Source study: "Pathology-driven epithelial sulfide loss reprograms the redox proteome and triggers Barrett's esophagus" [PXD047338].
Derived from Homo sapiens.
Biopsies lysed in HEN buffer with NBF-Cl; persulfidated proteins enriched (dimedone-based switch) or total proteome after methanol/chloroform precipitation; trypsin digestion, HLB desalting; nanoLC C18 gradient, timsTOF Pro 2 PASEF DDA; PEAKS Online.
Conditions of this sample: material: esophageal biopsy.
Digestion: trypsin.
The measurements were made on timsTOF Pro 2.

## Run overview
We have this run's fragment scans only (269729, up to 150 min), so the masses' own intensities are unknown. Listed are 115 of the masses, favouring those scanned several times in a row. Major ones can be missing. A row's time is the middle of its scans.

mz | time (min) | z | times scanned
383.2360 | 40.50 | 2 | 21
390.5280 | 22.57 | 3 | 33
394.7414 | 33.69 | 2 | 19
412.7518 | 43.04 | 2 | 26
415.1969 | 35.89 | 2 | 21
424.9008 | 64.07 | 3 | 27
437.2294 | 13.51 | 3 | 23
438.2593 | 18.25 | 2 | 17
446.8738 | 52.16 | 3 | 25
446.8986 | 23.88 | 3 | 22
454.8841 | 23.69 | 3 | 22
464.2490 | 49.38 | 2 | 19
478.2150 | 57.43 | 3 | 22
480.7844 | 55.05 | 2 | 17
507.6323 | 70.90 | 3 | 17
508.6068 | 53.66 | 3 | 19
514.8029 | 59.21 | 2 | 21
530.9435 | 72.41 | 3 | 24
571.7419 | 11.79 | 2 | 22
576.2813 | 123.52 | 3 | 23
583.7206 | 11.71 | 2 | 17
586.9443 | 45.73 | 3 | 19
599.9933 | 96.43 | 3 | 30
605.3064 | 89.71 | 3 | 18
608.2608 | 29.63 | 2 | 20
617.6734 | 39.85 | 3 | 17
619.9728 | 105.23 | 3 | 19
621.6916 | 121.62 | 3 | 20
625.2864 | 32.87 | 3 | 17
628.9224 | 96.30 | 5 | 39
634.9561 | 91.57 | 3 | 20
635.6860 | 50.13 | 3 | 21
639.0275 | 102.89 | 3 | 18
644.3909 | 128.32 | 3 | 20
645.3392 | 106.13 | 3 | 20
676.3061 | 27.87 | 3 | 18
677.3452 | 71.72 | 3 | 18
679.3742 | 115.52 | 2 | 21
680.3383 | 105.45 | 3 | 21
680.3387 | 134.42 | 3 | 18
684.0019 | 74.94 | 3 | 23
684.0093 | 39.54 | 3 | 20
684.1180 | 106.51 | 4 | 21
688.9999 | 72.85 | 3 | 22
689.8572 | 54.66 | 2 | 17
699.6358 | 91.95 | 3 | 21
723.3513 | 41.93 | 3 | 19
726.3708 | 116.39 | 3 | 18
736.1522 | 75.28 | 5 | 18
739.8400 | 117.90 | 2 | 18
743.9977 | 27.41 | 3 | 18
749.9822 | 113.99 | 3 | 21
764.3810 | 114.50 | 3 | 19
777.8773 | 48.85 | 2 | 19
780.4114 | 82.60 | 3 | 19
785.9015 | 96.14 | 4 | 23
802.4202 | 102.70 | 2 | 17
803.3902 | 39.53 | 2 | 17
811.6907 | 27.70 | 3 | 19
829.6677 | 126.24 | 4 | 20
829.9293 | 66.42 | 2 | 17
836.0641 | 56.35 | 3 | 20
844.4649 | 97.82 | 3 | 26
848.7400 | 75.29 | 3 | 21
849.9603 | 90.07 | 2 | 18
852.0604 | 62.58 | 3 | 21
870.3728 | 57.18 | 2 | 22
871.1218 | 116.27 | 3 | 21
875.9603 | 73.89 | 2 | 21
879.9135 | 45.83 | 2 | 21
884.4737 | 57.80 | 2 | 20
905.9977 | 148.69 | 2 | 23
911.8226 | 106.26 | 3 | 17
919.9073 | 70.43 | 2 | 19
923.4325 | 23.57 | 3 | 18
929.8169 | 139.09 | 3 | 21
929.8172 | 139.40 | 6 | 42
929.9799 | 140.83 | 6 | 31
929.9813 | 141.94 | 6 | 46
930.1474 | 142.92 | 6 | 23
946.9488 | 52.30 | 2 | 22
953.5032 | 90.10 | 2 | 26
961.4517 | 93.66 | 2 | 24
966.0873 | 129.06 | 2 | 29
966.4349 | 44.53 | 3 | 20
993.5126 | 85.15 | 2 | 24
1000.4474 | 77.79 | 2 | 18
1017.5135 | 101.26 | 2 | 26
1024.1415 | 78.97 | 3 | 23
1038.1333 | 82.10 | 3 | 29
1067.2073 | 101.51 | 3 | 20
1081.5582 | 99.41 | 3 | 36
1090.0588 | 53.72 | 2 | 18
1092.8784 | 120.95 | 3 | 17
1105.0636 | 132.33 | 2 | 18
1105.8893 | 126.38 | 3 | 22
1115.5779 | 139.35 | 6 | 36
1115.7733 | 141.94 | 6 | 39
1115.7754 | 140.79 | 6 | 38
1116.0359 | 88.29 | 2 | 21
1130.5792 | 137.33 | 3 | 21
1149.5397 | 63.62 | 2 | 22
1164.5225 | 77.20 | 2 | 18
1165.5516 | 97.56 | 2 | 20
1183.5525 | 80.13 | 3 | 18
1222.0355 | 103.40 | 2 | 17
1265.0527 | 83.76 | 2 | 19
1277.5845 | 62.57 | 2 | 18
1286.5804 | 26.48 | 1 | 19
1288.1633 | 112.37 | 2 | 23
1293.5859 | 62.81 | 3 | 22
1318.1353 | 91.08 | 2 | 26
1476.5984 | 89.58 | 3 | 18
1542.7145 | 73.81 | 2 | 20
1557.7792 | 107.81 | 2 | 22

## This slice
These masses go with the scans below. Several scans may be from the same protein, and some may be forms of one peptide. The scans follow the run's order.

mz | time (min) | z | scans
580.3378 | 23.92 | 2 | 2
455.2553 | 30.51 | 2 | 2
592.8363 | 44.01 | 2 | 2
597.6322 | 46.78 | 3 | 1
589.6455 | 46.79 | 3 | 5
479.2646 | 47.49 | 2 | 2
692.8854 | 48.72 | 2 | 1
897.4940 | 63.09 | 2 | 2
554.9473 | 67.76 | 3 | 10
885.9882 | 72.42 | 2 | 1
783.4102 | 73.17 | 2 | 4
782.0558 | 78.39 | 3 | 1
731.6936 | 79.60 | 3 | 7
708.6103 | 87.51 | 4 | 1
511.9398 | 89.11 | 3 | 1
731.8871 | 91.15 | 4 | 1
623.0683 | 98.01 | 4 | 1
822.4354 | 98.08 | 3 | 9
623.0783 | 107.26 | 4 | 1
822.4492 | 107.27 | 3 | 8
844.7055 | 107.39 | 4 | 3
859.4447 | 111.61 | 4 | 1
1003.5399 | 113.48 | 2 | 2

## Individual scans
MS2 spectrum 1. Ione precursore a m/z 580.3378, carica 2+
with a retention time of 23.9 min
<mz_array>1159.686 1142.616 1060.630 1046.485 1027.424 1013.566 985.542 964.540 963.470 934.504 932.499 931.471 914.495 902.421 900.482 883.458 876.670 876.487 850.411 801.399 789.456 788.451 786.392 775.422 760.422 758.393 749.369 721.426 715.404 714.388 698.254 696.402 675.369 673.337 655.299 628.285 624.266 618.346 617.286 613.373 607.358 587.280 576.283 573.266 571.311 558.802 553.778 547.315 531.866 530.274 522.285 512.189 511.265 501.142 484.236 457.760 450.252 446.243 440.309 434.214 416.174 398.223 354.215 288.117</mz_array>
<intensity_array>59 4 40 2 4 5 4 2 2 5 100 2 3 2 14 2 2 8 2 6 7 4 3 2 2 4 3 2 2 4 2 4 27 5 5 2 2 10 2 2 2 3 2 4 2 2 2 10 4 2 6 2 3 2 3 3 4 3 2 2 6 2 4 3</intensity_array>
Peptide call: VKGSLGATGEIK 99%
Protein: Neuroblast differentiation-associated protein AHNAK (AHNAK, Q09666)
Explained peaks: 932.499 y10, 675.369 y7, 900.482 b10, 547.315 y5, 618.346 y6, 522.285 y11-NH3++, 1013.566 b11, 696.402 b8-H2O, 788.451 y8, 354.215 b4-H2O, 914.495 y10-H2O, 613.373 b7, 883.458 b10-NH3, 530.274 y5-NH3

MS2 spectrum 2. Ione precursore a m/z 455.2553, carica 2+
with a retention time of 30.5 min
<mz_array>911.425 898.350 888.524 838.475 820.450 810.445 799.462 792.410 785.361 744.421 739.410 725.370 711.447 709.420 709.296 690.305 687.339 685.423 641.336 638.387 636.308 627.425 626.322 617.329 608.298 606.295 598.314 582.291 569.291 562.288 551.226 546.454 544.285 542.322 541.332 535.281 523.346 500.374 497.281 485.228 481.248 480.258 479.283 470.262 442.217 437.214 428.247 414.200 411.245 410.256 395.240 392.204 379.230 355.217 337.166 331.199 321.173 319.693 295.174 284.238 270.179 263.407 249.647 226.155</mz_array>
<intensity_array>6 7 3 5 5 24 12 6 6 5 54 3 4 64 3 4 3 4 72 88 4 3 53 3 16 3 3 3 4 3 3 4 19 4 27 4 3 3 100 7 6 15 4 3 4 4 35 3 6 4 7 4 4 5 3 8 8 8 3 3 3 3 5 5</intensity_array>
Peptide call: AEAPLPSPK 99%
Protein: Neuroblast differentiation-associated protein AHNAK (AHNAK, Q09666)
Explained peaks: 638.387 y6, 709.420 y7, 428.247 y4, 541.332 y5, 331.199 y3, 319.693 y6++, 820.450 y8-H2O, 226.155 y2-H2O, 838.475 y8, 355.217 y7++, 379.230 internal APLP

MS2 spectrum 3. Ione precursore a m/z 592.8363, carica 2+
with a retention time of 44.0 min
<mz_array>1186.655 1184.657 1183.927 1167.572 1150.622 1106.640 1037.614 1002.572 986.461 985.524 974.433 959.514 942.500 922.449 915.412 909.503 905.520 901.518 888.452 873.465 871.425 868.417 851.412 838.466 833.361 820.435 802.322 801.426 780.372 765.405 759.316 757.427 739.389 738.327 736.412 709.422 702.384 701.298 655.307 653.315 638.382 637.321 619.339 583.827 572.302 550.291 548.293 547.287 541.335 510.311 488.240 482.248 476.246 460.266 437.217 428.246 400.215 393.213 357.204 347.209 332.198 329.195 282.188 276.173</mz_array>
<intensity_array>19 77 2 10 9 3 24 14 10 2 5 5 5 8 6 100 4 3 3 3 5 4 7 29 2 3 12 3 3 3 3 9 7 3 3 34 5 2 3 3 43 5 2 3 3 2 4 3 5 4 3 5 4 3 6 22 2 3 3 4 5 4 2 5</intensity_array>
Against scan 2, the neutral mass is about 275.16 Da heavier. The peaks in common include that scan's y4, y5, y6, y7 and y8.
Peptide call: FKAEAPLPSPK 99%
Protein: Neuroblast differentiation-associated protein AHNAK (AHNAK, Q09666)
Explained peaks: 909.503 y9, 638.382 y6, 709.422 y7, 838.466 y8, 1037.614 y10, 428.246 y4, 757.427 b7, 541.335 y5, 276.173 b2, 329.195 b3-H2O, 476.246 b4, 347.209 b3, 583.827 p-H2O++, 547.287 b5

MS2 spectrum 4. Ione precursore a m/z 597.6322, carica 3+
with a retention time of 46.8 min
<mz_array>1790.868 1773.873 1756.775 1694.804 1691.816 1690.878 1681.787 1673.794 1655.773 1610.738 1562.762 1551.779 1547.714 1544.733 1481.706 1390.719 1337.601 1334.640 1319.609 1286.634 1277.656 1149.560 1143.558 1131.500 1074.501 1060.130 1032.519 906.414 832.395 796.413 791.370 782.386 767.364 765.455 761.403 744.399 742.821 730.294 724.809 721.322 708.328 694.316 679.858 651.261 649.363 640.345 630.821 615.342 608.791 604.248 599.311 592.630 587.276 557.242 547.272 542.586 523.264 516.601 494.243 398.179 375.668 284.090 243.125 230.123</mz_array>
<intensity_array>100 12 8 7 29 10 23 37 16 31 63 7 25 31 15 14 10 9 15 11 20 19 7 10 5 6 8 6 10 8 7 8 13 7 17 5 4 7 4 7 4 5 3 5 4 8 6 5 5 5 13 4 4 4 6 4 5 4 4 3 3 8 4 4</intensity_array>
Peptide call: VEGDLKGPEVDIRDPK with an aluminium ion in place of three protons (+23.958 Da); the site is not settled 90%
Protein: Neuroblast differentiation-associated protein AHNAK (AHNAK, Q09666)
Explained peaks: 1562.762 y14, 1673.794 y15-H2O, 1691.816 y15, 1547.714 b14, 1277.656 y11, 1149.560 y10, 1390.719 y12, 767.364 y6, 796.413 b8, 630.821 y11-NH3++, 1074.501 y9-H2O, 708.328 b13-NH3++, 375.668 y6-NH3++

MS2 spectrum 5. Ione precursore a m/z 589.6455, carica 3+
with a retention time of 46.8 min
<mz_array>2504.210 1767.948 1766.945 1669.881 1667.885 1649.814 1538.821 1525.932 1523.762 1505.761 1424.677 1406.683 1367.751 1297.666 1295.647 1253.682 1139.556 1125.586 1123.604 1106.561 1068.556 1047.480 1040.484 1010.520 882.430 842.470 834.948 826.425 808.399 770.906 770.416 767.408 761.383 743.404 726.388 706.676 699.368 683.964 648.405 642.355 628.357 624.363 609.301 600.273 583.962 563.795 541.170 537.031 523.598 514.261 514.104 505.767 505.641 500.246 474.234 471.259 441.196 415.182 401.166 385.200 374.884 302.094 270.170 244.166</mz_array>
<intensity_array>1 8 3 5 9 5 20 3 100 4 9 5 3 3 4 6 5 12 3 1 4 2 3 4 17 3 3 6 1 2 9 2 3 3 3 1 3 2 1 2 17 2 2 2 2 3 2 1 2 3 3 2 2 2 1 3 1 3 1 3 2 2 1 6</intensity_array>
Relative to scan 4, this peptide measures about 23.96 Da lighter. Shifted by that mass: that scan's b14 to 1523.762, y6 to 743.404, y10 to 1125.586, y11 to 1253.682, y14 to 1538.821.
Peptide call: VEGDLKGPEVDIRDPK 99%
Protein: Neuroblast differentiation-associated protein AHNAK (AHNAK, Q09666)
Explained peaks: 1523.762 b14, 1538.821 y14, 1125.586 y10, 1667.885 y15, 244.166 y2, 1253.682 y11, 1139.556 b11, 1068.556 y9, 1505.761 b14-H2O, 743.404 y6, 726.388 y6-NH3, 842.470 y7, 415.182 internal EGDL, 699.368 b7, 500.246 internal DIRD, 583.962 p-NH3+++, 642.355 b6, 441.196 internal PEVD, 401.166 b4

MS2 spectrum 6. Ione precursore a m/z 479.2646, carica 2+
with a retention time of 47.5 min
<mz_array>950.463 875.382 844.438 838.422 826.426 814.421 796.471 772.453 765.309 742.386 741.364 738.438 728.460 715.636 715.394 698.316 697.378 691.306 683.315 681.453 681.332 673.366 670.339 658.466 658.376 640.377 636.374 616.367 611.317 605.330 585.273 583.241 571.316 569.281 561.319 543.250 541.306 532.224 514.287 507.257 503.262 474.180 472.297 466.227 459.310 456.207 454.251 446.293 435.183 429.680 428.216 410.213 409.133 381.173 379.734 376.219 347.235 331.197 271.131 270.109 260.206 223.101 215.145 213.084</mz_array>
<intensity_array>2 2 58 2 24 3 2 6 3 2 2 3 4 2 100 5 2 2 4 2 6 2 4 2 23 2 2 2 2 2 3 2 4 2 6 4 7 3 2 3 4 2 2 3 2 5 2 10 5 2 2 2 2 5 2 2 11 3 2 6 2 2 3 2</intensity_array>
Peptide call: LEGPDVSLK 99%
Protein: Neuroblast differentiation-associated protein AHNAK (AHNAK, Q09666)
Explained peaks: 715.394 y7, 844.438 y8, 826.426 y8-H2O, 658.376 y6, 347.235 y3, 446.293 y4, 561.319 y5, 270.109 internal GPD, 697.378 y7-H2O, 640.377 y6-H2O, 213.084 internal PD

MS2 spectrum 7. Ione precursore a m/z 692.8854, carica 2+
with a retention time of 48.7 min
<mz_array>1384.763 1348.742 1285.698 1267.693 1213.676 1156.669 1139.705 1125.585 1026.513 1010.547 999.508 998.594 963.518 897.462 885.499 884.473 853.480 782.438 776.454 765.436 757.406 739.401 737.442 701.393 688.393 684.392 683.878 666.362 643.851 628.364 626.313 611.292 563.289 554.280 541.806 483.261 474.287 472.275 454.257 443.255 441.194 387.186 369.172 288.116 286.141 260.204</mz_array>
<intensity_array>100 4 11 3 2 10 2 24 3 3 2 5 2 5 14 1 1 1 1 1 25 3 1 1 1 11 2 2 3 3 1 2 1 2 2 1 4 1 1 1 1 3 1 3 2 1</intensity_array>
Peptide call: VEGTLKGPEVDLK 99%
Protein: Neuroblast differentiation-associated protein AHNAK (AHNAK, Q09666)
Explained peaks: 1384.763 p, 757.406 y7, 1125.585 b11, 885.499 y8, 1285.698 y12, 1156.669 y11, 998.594 y9, 474.287 y4, 628.364 b6, 1010.547 b10, 288.116 internal EGT, 1267.693 y12-H2O, 387.186 b4, 739.401 y7-H2O, 286.141 b3, 683.878 p-H2O++, 554.280 b11-H2O++, 541.806 y10-NH3++, 563.289 b11++, 369.172 b4-H2O, 441.194 internal PEVD, 782.438 b8, 443.255 y8++

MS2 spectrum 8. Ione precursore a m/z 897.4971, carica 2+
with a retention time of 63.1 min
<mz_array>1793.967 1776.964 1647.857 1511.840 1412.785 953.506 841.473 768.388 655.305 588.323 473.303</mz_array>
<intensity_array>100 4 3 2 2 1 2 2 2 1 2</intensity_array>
Peptide call: GPQVSGELKGPGVDVNLK 90%
Protein: Neuroblast differentiation-associated protein AHNAK (AHNAK, Q09666)
Explained peaks: 1793.967 p, 1647.857 b17, 841.473 y8, 473.303 y4, 1511.840 y15, 655.305 b7, 768.388 b8, 1412.785 y14, 953.506 b10

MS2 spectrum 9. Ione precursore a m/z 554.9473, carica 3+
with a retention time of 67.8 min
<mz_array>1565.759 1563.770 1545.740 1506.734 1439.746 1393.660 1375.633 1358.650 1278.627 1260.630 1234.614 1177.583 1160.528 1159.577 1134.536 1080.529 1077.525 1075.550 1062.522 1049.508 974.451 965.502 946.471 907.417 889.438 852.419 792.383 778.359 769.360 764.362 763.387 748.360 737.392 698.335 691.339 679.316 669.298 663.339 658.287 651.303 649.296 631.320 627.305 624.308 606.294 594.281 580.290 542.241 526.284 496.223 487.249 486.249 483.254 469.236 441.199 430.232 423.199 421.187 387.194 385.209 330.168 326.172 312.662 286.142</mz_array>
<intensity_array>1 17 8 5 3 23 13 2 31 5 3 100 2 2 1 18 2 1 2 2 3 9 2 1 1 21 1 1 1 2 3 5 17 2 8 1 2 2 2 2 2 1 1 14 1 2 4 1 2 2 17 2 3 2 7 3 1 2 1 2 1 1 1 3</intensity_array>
Peptide call: VGIDTPDIDIHGPEGK 99%
Protein: Neuroblast differentiation-associated protein AHNAK (AHNAK, Q09666)
Explained peaks: 1177.583 y11, 1278.627 y12, 1393.660 y13, 852.419 y8, 1080.529 y10, 737.392 y7, 1563.770 y15, 487.249 y5, 624.308 y6, 1375.633 y13-H2O, 965.502 y9, 1545.740 y15-H2O, 691.339 internal PDIDIH, 441.199 internal PDID, 1506.734 y14, 1260.630 y12-H2O, 580.290 y11-H2O++, 430.232 y4, 483.254 y9++, 385.209 b4, 469.236 y5-H2O, 486.249 b5, 698.335 b7, 1062.522 y10-H2O, 1159.577 y11-H2O, 312.662 y6++, 423.199 internal DIHG, 330.168 internal IDT, 606.294 y6-H2O, 326.172 internal PDI

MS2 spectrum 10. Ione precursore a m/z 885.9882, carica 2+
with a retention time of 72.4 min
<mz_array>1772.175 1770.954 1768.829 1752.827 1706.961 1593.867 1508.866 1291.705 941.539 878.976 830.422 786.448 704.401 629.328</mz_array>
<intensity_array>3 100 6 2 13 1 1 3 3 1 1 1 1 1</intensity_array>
Peptide call: LSGPSLKM[Oxidation]PSLEISAPK 60%
Protein: Neuroblast differentiation-associated protein AHNAK (AHNAK, Q09666), if the peptide is right
Explained peaks: 941.539 y9

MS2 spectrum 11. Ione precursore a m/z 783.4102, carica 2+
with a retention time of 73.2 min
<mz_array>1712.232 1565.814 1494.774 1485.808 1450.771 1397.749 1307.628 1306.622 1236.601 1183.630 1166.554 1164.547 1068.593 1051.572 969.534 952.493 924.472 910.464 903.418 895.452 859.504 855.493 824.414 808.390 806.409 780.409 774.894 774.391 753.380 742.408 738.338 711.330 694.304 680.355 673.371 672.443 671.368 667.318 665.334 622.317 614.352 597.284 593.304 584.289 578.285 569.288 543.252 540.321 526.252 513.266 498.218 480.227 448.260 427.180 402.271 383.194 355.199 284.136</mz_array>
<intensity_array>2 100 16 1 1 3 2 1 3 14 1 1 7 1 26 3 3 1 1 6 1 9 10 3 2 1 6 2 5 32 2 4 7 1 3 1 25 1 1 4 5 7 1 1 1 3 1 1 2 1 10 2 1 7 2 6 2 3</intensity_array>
Peptide call: APDVDVNIAGPDAALK 99%
Protein: Neuroblast differentiation-associated protein AHNAK (AHNAK, Q09666)
Explained peaks: 1565.814 p, 742.408 y8, 969.534 y10, 671.368 y7, 1494.774 y15, 1183.630 y12, 824.414 b8, 498.218 b5, 855.493 y9, 427.180 internal PDVD, 1068.593 y11, 597.284 b6, 694.304 b7-NH3, 774.894 p-NH3++, 895.452 b9, 383.194 b4, 614.352 y6, 711.330 b7, 569.288 a6, 806.409 b8-H2O, 402.271 y4, 526.252 internal PDVDV, 1307.628 b14 isotope, 355.199 a4, 1051.572 y11-NH3, 1164.547 b12, 1306.622 b14

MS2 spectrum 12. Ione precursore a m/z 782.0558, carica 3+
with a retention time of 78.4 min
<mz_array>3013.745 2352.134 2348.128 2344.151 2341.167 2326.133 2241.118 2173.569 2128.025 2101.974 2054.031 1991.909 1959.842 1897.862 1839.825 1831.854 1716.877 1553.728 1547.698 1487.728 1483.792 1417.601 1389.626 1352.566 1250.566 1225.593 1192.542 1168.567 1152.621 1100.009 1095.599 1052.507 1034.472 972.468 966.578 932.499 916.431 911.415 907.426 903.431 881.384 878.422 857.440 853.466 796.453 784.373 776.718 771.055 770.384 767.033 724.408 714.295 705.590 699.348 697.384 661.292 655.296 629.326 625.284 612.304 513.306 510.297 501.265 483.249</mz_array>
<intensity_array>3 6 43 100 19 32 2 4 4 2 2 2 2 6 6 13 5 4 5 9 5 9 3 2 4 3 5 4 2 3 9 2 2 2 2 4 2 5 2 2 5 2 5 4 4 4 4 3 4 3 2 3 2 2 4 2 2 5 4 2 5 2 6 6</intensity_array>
Peptide call: IKGDVPSVGLEGPDVDLQGPEAK, carrying an aluminium ion in place of three protons (+23.958 Da) at an undetermined site 40%
Protein: Neuroblast differentiation-associated protein AHNAK (AHNAK, Q09666), if the peptide is right
Explained peaks: 2344.151 p, 1831.854 y18, 1487.728 b15, 1095.599 b11, 501.265 y5, 483.249 y5-H2O, 1192.542 y11, 513.306 b5, 857.440 y8, 629.326 y6, 853.466 b9, 796.453 b8, 625.284 y12++, 697.384 b7, 612.304 y6-NH3, 1152.621 b12, 907.426 y18-H2O++, 916.431 y18++

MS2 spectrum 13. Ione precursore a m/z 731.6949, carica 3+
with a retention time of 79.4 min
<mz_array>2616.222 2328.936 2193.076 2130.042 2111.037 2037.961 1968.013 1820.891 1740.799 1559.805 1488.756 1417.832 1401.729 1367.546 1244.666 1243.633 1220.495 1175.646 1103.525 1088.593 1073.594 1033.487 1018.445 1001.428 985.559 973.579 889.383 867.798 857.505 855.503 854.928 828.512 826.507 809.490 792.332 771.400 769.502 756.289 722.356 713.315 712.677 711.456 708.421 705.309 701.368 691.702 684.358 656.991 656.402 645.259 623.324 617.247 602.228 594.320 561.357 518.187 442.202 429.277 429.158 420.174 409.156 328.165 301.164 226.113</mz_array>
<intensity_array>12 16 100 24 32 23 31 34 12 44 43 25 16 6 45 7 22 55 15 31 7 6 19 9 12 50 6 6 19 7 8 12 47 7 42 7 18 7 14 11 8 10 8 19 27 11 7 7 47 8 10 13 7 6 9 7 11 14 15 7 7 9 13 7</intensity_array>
Peptide call: GPAFNM[Oxidation]ASPESDFGINLKGPK 99%
Protein: Neuroblast differentiation-associated protein AHNAK (AHNAK, Q09666)
Explained peaks: 1175.646 y11, 973.579 y9, 826.507 y8, 656.402 y6, 1559.805 y15, 1488.756 y14, 792.332 b8, 1820.891 y17, 1088.593 y10, 701.368 y13++, 1220.495 b12, 1018.445 b10, 705.309 b7, 769.502 y7, 1401.729 y13, 429.158 internal PESD, 429.277 y4, 617.247 b6-NH3, 771.400 y15-H2O++, 809.490 y8-NH3, 889.383 b9, 1367.546 b13

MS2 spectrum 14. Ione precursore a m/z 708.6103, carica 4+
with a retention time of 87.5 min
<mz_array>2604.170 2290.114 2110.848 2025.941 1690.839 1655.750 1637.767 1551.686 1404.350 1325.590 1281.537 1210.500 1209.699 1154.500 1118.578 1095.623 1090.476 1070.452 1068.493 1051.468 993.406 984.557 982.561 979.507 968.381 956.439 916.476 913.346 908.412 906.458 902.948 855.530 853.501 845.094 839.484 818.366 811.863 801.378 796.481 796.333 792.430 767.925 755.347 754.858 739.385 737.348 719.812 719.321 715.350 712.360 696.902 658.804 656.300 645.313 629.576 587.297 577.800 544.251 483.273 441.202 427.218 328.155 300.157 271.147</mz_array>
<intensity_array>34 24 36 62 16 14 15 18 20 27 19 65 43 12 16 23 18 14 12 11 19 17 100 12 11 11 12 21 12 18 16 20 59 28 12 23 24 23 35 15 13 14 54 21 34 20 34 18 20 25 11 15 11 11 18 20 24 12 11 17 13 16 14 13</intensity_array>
Peptide call: VEAPSLDVHM[Oxidation]DSPDINIEGPDVKIPK 90%
Protein: Neuroblast differentiation-associated protein AHNAK (AHNAK, Q09666)
Explained peaks: 982.561 y9, 853.501 y8, 1209.699 y11, 796.481 y7, 712.360 b7, 811.863 b15++, 1095.623 y10, 767.925 y14++, 300.157 b3, 483.273 y9-NH3++

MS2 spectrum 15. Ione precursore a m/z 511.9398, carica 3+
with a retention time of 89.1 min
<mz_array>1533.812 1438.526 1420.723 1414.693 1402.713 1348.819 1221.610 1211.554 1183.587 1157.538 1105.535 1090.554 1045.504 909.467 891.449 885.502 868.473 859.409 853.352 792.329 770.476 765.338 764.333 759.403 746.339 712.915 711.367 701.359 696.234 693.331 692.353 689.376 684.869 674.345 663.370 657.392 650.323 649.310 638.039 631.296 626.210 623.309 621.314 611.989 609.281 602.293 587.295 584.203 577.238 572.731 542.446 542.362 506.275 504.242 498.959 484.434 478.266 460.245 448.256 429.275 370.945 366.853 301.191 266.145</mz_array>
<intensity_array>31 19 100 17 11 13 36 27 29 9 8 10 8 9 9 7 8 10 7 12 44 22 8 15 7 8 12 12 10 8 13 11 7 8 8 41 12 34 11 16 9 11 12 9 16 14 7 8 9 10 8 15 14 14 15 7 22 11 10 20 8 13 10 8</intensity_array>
Peptide call: ISIPDVDLDLKGPK with an aluminium ion in place of three protons (+23.958 Da) (unlocalised) 90%
Protein: Neuroblast differentiation-associated protein AHNAK (AHNAK, Q09666)
Explained peaks: 1420.723 y13, 770.476 y7, 657.392 y6, 649.310 b6, 1533.812 p, 429.275 y4, 631.296 b6-H2O, 542.362 y5, 602.293 y11-NH3++, 621.314 a6, 1402.713 y13-H2O, 859.409 b8-H2O, 301.191 y3, 764.333 b7, 1105.535 b10, 868.473 y8-NH3, 746.339 b7-H2O, 885.502 y8

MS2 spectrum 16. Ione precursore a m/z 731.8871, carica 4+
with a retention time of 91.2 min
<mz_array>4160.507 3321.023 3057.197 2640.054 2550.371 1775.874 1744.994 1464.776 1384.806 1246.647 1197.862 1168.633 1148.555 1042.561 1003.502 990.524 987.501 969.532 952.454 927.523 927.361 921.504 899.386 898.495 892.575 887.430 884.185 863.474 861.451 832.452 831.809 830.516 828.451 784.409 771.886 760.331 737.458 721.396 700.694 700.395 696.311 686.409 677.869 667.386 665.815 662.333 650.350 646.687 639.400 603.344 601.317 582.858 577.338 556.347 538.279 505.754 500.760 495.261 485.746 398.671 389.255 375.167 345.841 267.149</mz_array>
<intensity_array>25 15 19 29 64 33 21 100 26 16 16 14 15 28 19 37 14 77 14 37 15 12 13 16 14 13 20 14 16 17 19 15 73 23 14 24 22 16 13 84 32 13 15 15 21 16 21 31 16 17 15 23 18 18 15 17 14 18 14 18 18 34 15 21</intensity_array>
Peptide call: M[Oxidation]QVGGDGVKVPGIDATTKLNVGAPDVTLR 90%
Protein: Neuroblast differentiation-associated protein AHNAK (AHNAK, Q09666)
Explained peaks: 700.395 y6, 969.532 y19++, 828.451 y8, 2550.371 y26, 990.524 b20-H2O++, 927.523 y9, 375.167 b3, 646.687 y19+++, 760.331 b8, 831.809 y25+++, 389.255 y3, 603.344 y5, 485.746 b10-NH3++, 987.501 b10

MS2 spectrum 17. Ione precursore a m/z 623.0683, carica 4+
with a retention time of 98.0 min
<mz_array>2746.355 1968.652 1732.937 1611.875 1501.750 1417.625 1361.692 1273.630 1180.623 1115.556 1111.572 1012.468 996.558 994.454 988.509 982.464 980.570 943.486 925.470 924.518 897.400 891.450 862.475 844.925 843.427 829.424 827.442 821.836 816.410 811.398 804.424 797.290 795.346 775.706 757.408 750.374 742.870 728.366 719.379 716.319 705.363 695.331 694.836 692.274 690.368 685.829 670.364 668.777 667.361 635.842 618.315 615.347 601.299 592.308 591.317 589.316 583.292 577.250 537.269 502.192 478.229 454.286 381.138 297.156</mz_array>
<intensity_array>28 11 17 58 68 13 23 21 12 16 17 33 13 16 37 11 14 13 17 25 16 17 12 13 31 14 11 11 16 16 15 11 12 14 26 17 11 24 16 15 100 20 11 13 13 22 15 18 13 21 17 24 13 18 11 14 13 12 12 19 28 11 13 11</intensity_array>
Peptide call: not identified

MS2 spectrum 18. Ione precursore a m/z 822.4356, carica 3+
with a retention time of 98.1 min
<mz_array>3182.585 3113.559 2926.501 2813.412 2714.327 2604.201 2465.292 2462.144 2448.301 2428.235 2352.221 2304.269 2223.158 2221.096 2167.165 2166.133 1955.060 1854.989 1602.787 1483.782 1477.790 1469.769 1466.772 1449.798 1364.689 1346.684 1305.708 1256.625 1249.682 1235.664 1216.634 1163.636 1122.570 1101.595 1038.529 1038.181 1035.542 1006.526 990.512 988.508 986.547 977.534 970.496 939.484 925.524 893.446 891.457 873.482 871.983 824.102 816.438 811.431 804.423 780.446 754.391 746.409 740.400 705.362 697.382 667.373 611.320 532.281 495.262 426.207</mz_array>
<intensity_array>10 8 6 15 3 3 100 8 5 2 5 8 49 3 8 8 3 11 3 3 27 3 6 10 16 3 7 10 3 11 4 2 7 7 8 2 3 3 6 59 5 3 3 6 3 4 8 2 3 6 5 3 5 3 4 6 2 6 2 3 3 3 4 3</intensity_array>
Against scan 6, the neutral mass is about 1507.77 Da heavier. Shifted by that mass: that scan's y3 to 1854.989 (y18 here), y6 to 2166.133 (y21 here), y7 to 2223.158 (y22 here), y8 to 2352.221 (y23 here).
Peptide call: LEGPDVSLKGPGVDLPSVNLSM[Oxidation]PK 99%
Protein: Neuroblast differentiation-associated protein AHNAK (AHNAK, Q09666)
Explained peaks: 2465.292 p, 988.508 y9, 2223.158 y22, 1477.790 b15, 1364.689 b14, 1854.989 y18, 1449.798 a15, 2166.133 y21, 891.457 y8, 1101.595 y10, 705.362 y6, 2352.221 y23, 816.438 p-H2O+++, 804.423 y7, 1216.634 y11, 977.534 y19++, 1346.684 b14-H2O, 1249.682 b13, 871.983 b18-H2O++, 811.431 b8, 970.496 y9-H2O, 1469.769 y14

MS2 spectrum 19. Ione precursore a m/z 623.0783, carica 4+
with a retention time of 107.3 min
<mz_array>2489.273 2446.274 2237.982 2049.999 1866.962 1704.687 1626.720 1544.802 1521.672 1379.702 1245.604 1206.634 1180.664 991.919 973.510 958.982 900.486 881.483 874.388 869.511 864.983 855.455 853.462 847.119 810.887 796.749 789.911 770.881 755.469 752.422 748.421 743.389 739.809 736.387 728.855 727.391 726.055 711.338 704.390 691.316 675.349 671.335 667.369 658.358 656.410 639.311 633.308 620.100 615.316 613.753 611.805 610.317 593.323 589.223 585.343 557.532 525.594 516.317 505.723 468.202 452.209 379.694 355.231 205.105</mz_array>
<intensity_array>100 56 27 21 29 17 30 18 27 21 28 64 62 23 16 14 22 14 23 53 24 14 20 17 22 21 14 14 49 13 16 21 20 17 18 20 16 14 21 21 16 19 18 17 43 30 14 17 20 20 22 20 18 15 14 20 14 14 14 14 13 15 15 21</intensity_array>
Peptide call: TPSFGISAPQVSIPDVNVNLKGPK + an aluminium ion in place of three protons (+23.958 Da) (site open) 40%
Protein: Neuroblast differentiation-associated protein AHNAK (AHNAK, Q09666), if the peptide is right
Explained peaks: 869.511 y8, 755.469 y7, 656.410 y6, 900.486 y17++, 796.749 y23+++, 667.369 y19+++, 752.422 y14++

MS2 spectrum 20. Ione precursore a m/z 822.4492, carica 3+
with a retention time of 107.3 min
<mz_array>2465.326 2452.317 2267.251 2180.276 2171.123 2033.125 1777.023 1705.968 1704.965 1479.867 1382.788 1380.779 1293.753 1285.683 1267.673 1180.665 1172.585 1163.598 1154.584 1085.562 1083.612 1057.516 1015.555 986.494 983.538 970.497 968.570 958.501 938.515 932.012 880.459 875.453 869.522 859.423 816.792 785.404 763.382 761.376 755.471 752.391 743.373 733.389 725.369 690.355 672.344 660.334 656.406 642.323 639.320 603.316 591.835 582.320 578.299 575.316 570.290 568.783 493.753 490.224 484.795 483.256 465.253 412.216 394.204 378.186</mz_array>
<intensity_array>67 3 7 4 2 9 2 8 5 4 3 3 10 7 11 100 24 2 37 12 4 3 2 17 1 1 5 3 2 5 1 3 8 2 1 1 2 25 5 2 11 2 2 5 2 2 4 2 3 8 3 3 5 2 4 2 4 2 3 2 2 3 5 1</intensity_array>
Peptide call: TPSFGISAPQVSIPDVNVNLKGPK 90%; alternatively PTSFGISAPQVSIPDVNVNLKGPK 10%
These differ by one swap of neighbours.
Protein: Neuroblast differentiation-associated protein AHNAK (AHNAK, Q09666)
Explained peaks (best match): 1180.665 y11, 2465.326 p, 1154.584 b12-H2O, 761.376 b8, 1172.585 b12, 986.494 b10, 1085.562 b11, 743.373 b8-H2O, 1267.673 b13-H2O, 1293.753 y12, 2033.125 y20, 869.522 y8, 1705.968 y16 isotope, 603.316 b6, 2267.251 y22, 1285.683 b13, 932.012 y18++, 1704.965 y16, 968.570 y9, 755.471 y7, 690.355 b7, 656.406 y6, 1083.612 y10, 1479.867 y14, 1380.779 y13, 958.501 a10, 582.320 y11-NH3++, 412.216 internal PQVS, 484.795 y9++, 490.224 b5, 672.344 b7-H2O, 733.389 a8, 575.316 a6, 816.792 p-NH3+++

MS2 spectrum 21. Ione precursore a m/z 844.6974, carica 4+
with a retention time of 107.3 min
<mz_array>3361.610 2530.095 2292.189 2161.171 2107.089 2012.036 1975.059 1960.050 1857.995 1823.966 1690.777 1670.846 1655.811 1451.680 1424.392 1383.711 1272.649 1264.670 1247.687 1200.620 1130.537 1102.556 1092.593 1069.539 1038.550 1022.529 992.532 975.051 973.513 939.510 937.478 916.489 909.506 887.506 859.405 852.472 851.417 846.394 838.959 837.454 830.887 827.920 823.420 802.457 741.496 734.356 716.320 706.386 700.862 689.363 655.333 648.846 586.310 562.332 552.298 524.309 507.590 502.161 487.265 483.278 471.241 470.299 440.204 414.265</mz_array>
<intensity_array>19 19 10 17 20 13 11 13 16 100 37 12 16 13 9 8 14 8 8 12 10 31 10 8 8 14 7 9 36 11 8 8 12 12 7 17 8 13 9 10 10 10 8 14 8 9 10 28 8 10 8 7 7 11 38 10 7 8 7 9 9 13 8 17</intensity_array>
Peptide call: GSLGATGEIKGPTVGGGLPGIGVQGLEGNLQM[Oxidation]PGIK 90%
Protein: Neuroblast differentiation-associated protein AHNAK (AHNAK, Q09666)
Explained peaks: 1823.966 y18, 973.513 y9, 1102.556 y10, 414.265 y4, 2161.171 b25, 802.457 y7, 1272.649 y12, 689.363 y6, 916.489 y8, 700.862 y13++, 1038.550 y10-CH4SO, 487.265 y9++

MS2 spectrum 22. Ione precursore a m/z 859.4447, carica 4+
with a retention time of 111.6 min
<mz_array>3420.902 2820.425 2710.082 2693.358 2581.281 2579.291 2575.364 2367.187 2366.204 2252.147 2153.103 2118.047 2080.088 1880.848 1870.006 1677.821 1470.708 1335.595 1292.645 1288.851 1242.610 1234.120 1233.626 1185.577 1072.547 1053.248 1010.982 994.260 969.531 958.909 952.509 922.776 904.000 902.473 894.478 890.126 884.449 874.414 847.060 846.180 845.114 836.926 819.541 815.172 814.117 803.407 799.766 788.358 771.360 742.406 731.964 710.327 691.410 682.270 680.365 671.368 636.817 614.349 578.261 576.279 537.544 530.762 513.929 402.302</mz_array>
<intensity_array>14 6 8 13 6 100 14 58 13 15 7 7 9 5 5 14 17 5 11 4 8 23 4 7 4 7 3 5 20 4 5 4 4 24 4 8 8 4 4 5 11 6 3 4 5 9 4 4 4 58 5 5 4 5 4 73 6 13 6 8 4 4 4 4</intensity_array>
Against scan 11, this peptide measures about 1868.94 Da heavier. Recurring here: scan 11's y6, y7, y8 and y10. Moved by the same mass: that scan's b4 to 2252.147 (b22 here), b5 to 2367.187 (b23 here), b8 to 2693.358 (b26 here).
Peptide call: KQGFDLNVPGGEIDASLKAPDVDVNIAGPDAALK 90%
Protein: Neuroblast differentiation-associated protein AHNAK (AHNAK, Q09666)
Explained peaks: 671.368 y7, 742.406 y8, 2367.187 b23, 902.473 b8, 969.531 y10, 1470.708 b14, 2252.147 b22, 614.349 y6, 2693.358 b26, 845.114 y26+++, 803.407 b7, 2080.088 y21, 1242.610 b12, 576.279 b5, 884.449 b8-H2O, 2153.103 b21, 1870.006 b18, 952.509 y10-NH3, 904.000 y18++, 1233.626 b24++

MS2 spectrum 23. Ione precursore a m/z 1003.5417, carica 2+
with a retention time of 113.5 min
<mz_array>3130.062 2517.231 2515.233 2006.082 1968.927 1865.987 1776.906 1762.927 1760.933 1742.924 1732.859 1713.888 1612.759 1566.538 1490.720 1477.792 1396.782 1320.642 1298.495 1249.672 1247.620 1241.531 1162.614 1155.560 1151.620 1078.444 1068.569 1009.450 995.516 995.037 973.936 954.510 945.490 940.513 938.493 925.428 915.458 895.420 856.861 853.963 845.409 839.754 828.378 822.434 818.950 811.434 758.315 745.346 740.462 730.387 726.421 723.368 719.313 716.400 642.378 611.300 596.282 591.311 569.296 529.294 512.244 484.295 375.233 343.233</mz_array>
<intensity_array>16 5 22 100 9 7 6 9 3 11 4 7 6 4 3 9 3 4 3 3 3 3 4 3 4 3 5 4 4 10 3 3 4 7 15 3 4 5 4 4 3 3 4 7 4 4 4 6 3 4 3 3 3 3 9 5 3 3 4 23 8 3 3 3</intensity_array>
Relative to scan 18, this peptide measures about 459.22 Da lighter. Recurring here: scan 18's b13 and b15. Moved by the same mass: scan 18's y9 to 529.294 (y5 here), y10 to 642.378 (y6 here).
Peptide call: LEGPDVSLKGPGVDLPSVNL 90%
Protein: Neuroblast differentiation-associated protein AHNAK (AHNAK, Q09666)
Explained peaks: 2006.082 p, 529.294 y5, 938.493 y19-NH3++, 1742.924 b18-H2O, 995.037 p-NH3++, 642.378 y6, 1477.792 b15, 822.434 b17-H2O++, 611.300 b6, 853.963 y17++, 730.387 b15-H2O++, 1249.672 b13, 1760.933 b18

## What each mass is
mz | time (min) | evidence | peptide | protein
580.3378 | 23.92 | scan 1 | VKGSLGATGEIK | AHNAK
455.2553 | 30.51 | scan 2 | AEAPLPSPK | AHNAK
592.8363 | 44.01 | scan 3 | FKAEAPLPSPK | AHNAK
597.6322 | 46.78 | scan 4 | VEGDLKGPEVDIRDPK with an aluminium ion in place of three protons (+23.958 Da); the site is not settled | AHNAK
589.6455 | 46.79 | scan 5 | VEGDLKGPEVDIRDPK | AHNAK
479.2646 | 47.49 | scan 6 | LEGPDVSLK | AHNAK
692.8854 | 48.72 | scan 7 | VEGTLKGPEVDLK | AHNAK
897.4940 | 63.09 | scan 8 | GPQVSGELKGPGVDVNLK | AHNAK
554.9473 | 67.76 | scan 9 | VGIDTPDIDIHGPEGK | AHNAK
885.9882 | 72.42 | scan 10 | LSGPSLKM[Oxidation]PSLEISAPK (uncertain) | AHNAK, if the peptide is right
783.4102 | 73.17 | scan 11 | APDVDVNIAGPDAALK | AHNAK
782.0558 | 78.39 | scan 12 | IKGDVPSVGLEGPDVDLQGPEAK plus an aluminium ion in place of three protons (+23.958 Da), site not determined (only a guess) | AHNAK, if the peptide is right
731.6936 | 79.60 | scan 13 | GPAFNM[Oxidation]ASPESDFGINLKGPK | AHNAK
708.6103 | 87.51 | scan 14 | VEAPSLDVHM[Oxidation]DSPDINIEGPDVKIPK | AHNAK
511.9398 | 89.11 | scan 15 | ISIPDVDLDLKGPK and an aluminium ion in place of three protons (+23.958 Da), position not fixed by the fragments | AHNAK
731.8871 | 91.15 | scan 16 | M[Oxidation]QVGGDGVKVPGIDATTKLNVGAPDVTLR | AHNAK
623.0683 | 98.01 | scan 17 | not assigned | -
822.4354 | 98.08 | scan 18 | LEGPDVSLKGPGVDLPSVNLSM[Oxidation]PK | AHNAK
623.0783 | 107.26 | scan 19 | TPSFGISAPQVSIPDVNVNLKGPK plus an aluminium ion in place of three protons (+23.958 Da), site not determined (only a guess) | AHNAK, if the peptide is right
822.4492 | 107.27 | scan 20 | TPSFGISAPQVSIPDVNVNLKGPK | AHNAK
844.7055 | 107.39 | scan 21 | GSLGATGEIKGPTVGGGLPGIGVQGLEGNLQM[Oxidation]PGIK | AHNAK
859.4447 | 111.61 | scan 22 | KQGFDLNVPGGEIDASLKAPDVDVNIAGPDAALK | AHNAK
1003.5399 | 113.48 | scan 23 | LEGPDVSLKGPGVDLPSVNL | AHNAK

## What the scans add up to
- Scans 1, 2, 3, 4, 5, 6, 7, 8, 9, 11, 13, 14, 15, 16, 18, 20, 21, 22 and 23: 18 peptides of Neuroblast differentiation-associated protein AHNAK (AHNAK, Q09666). These scans cover residues 4560-4575, 4618-4633, 4849-4862, 4874-4886, 4949-4974, 5039-5072, 5102-5112, 5184-5207, 5273-5296, 5338-5366, 5426-5443, 5461-5498 and 5545-5565 of its 5890 residues. Scans 10, 12 and 19 may belong here too.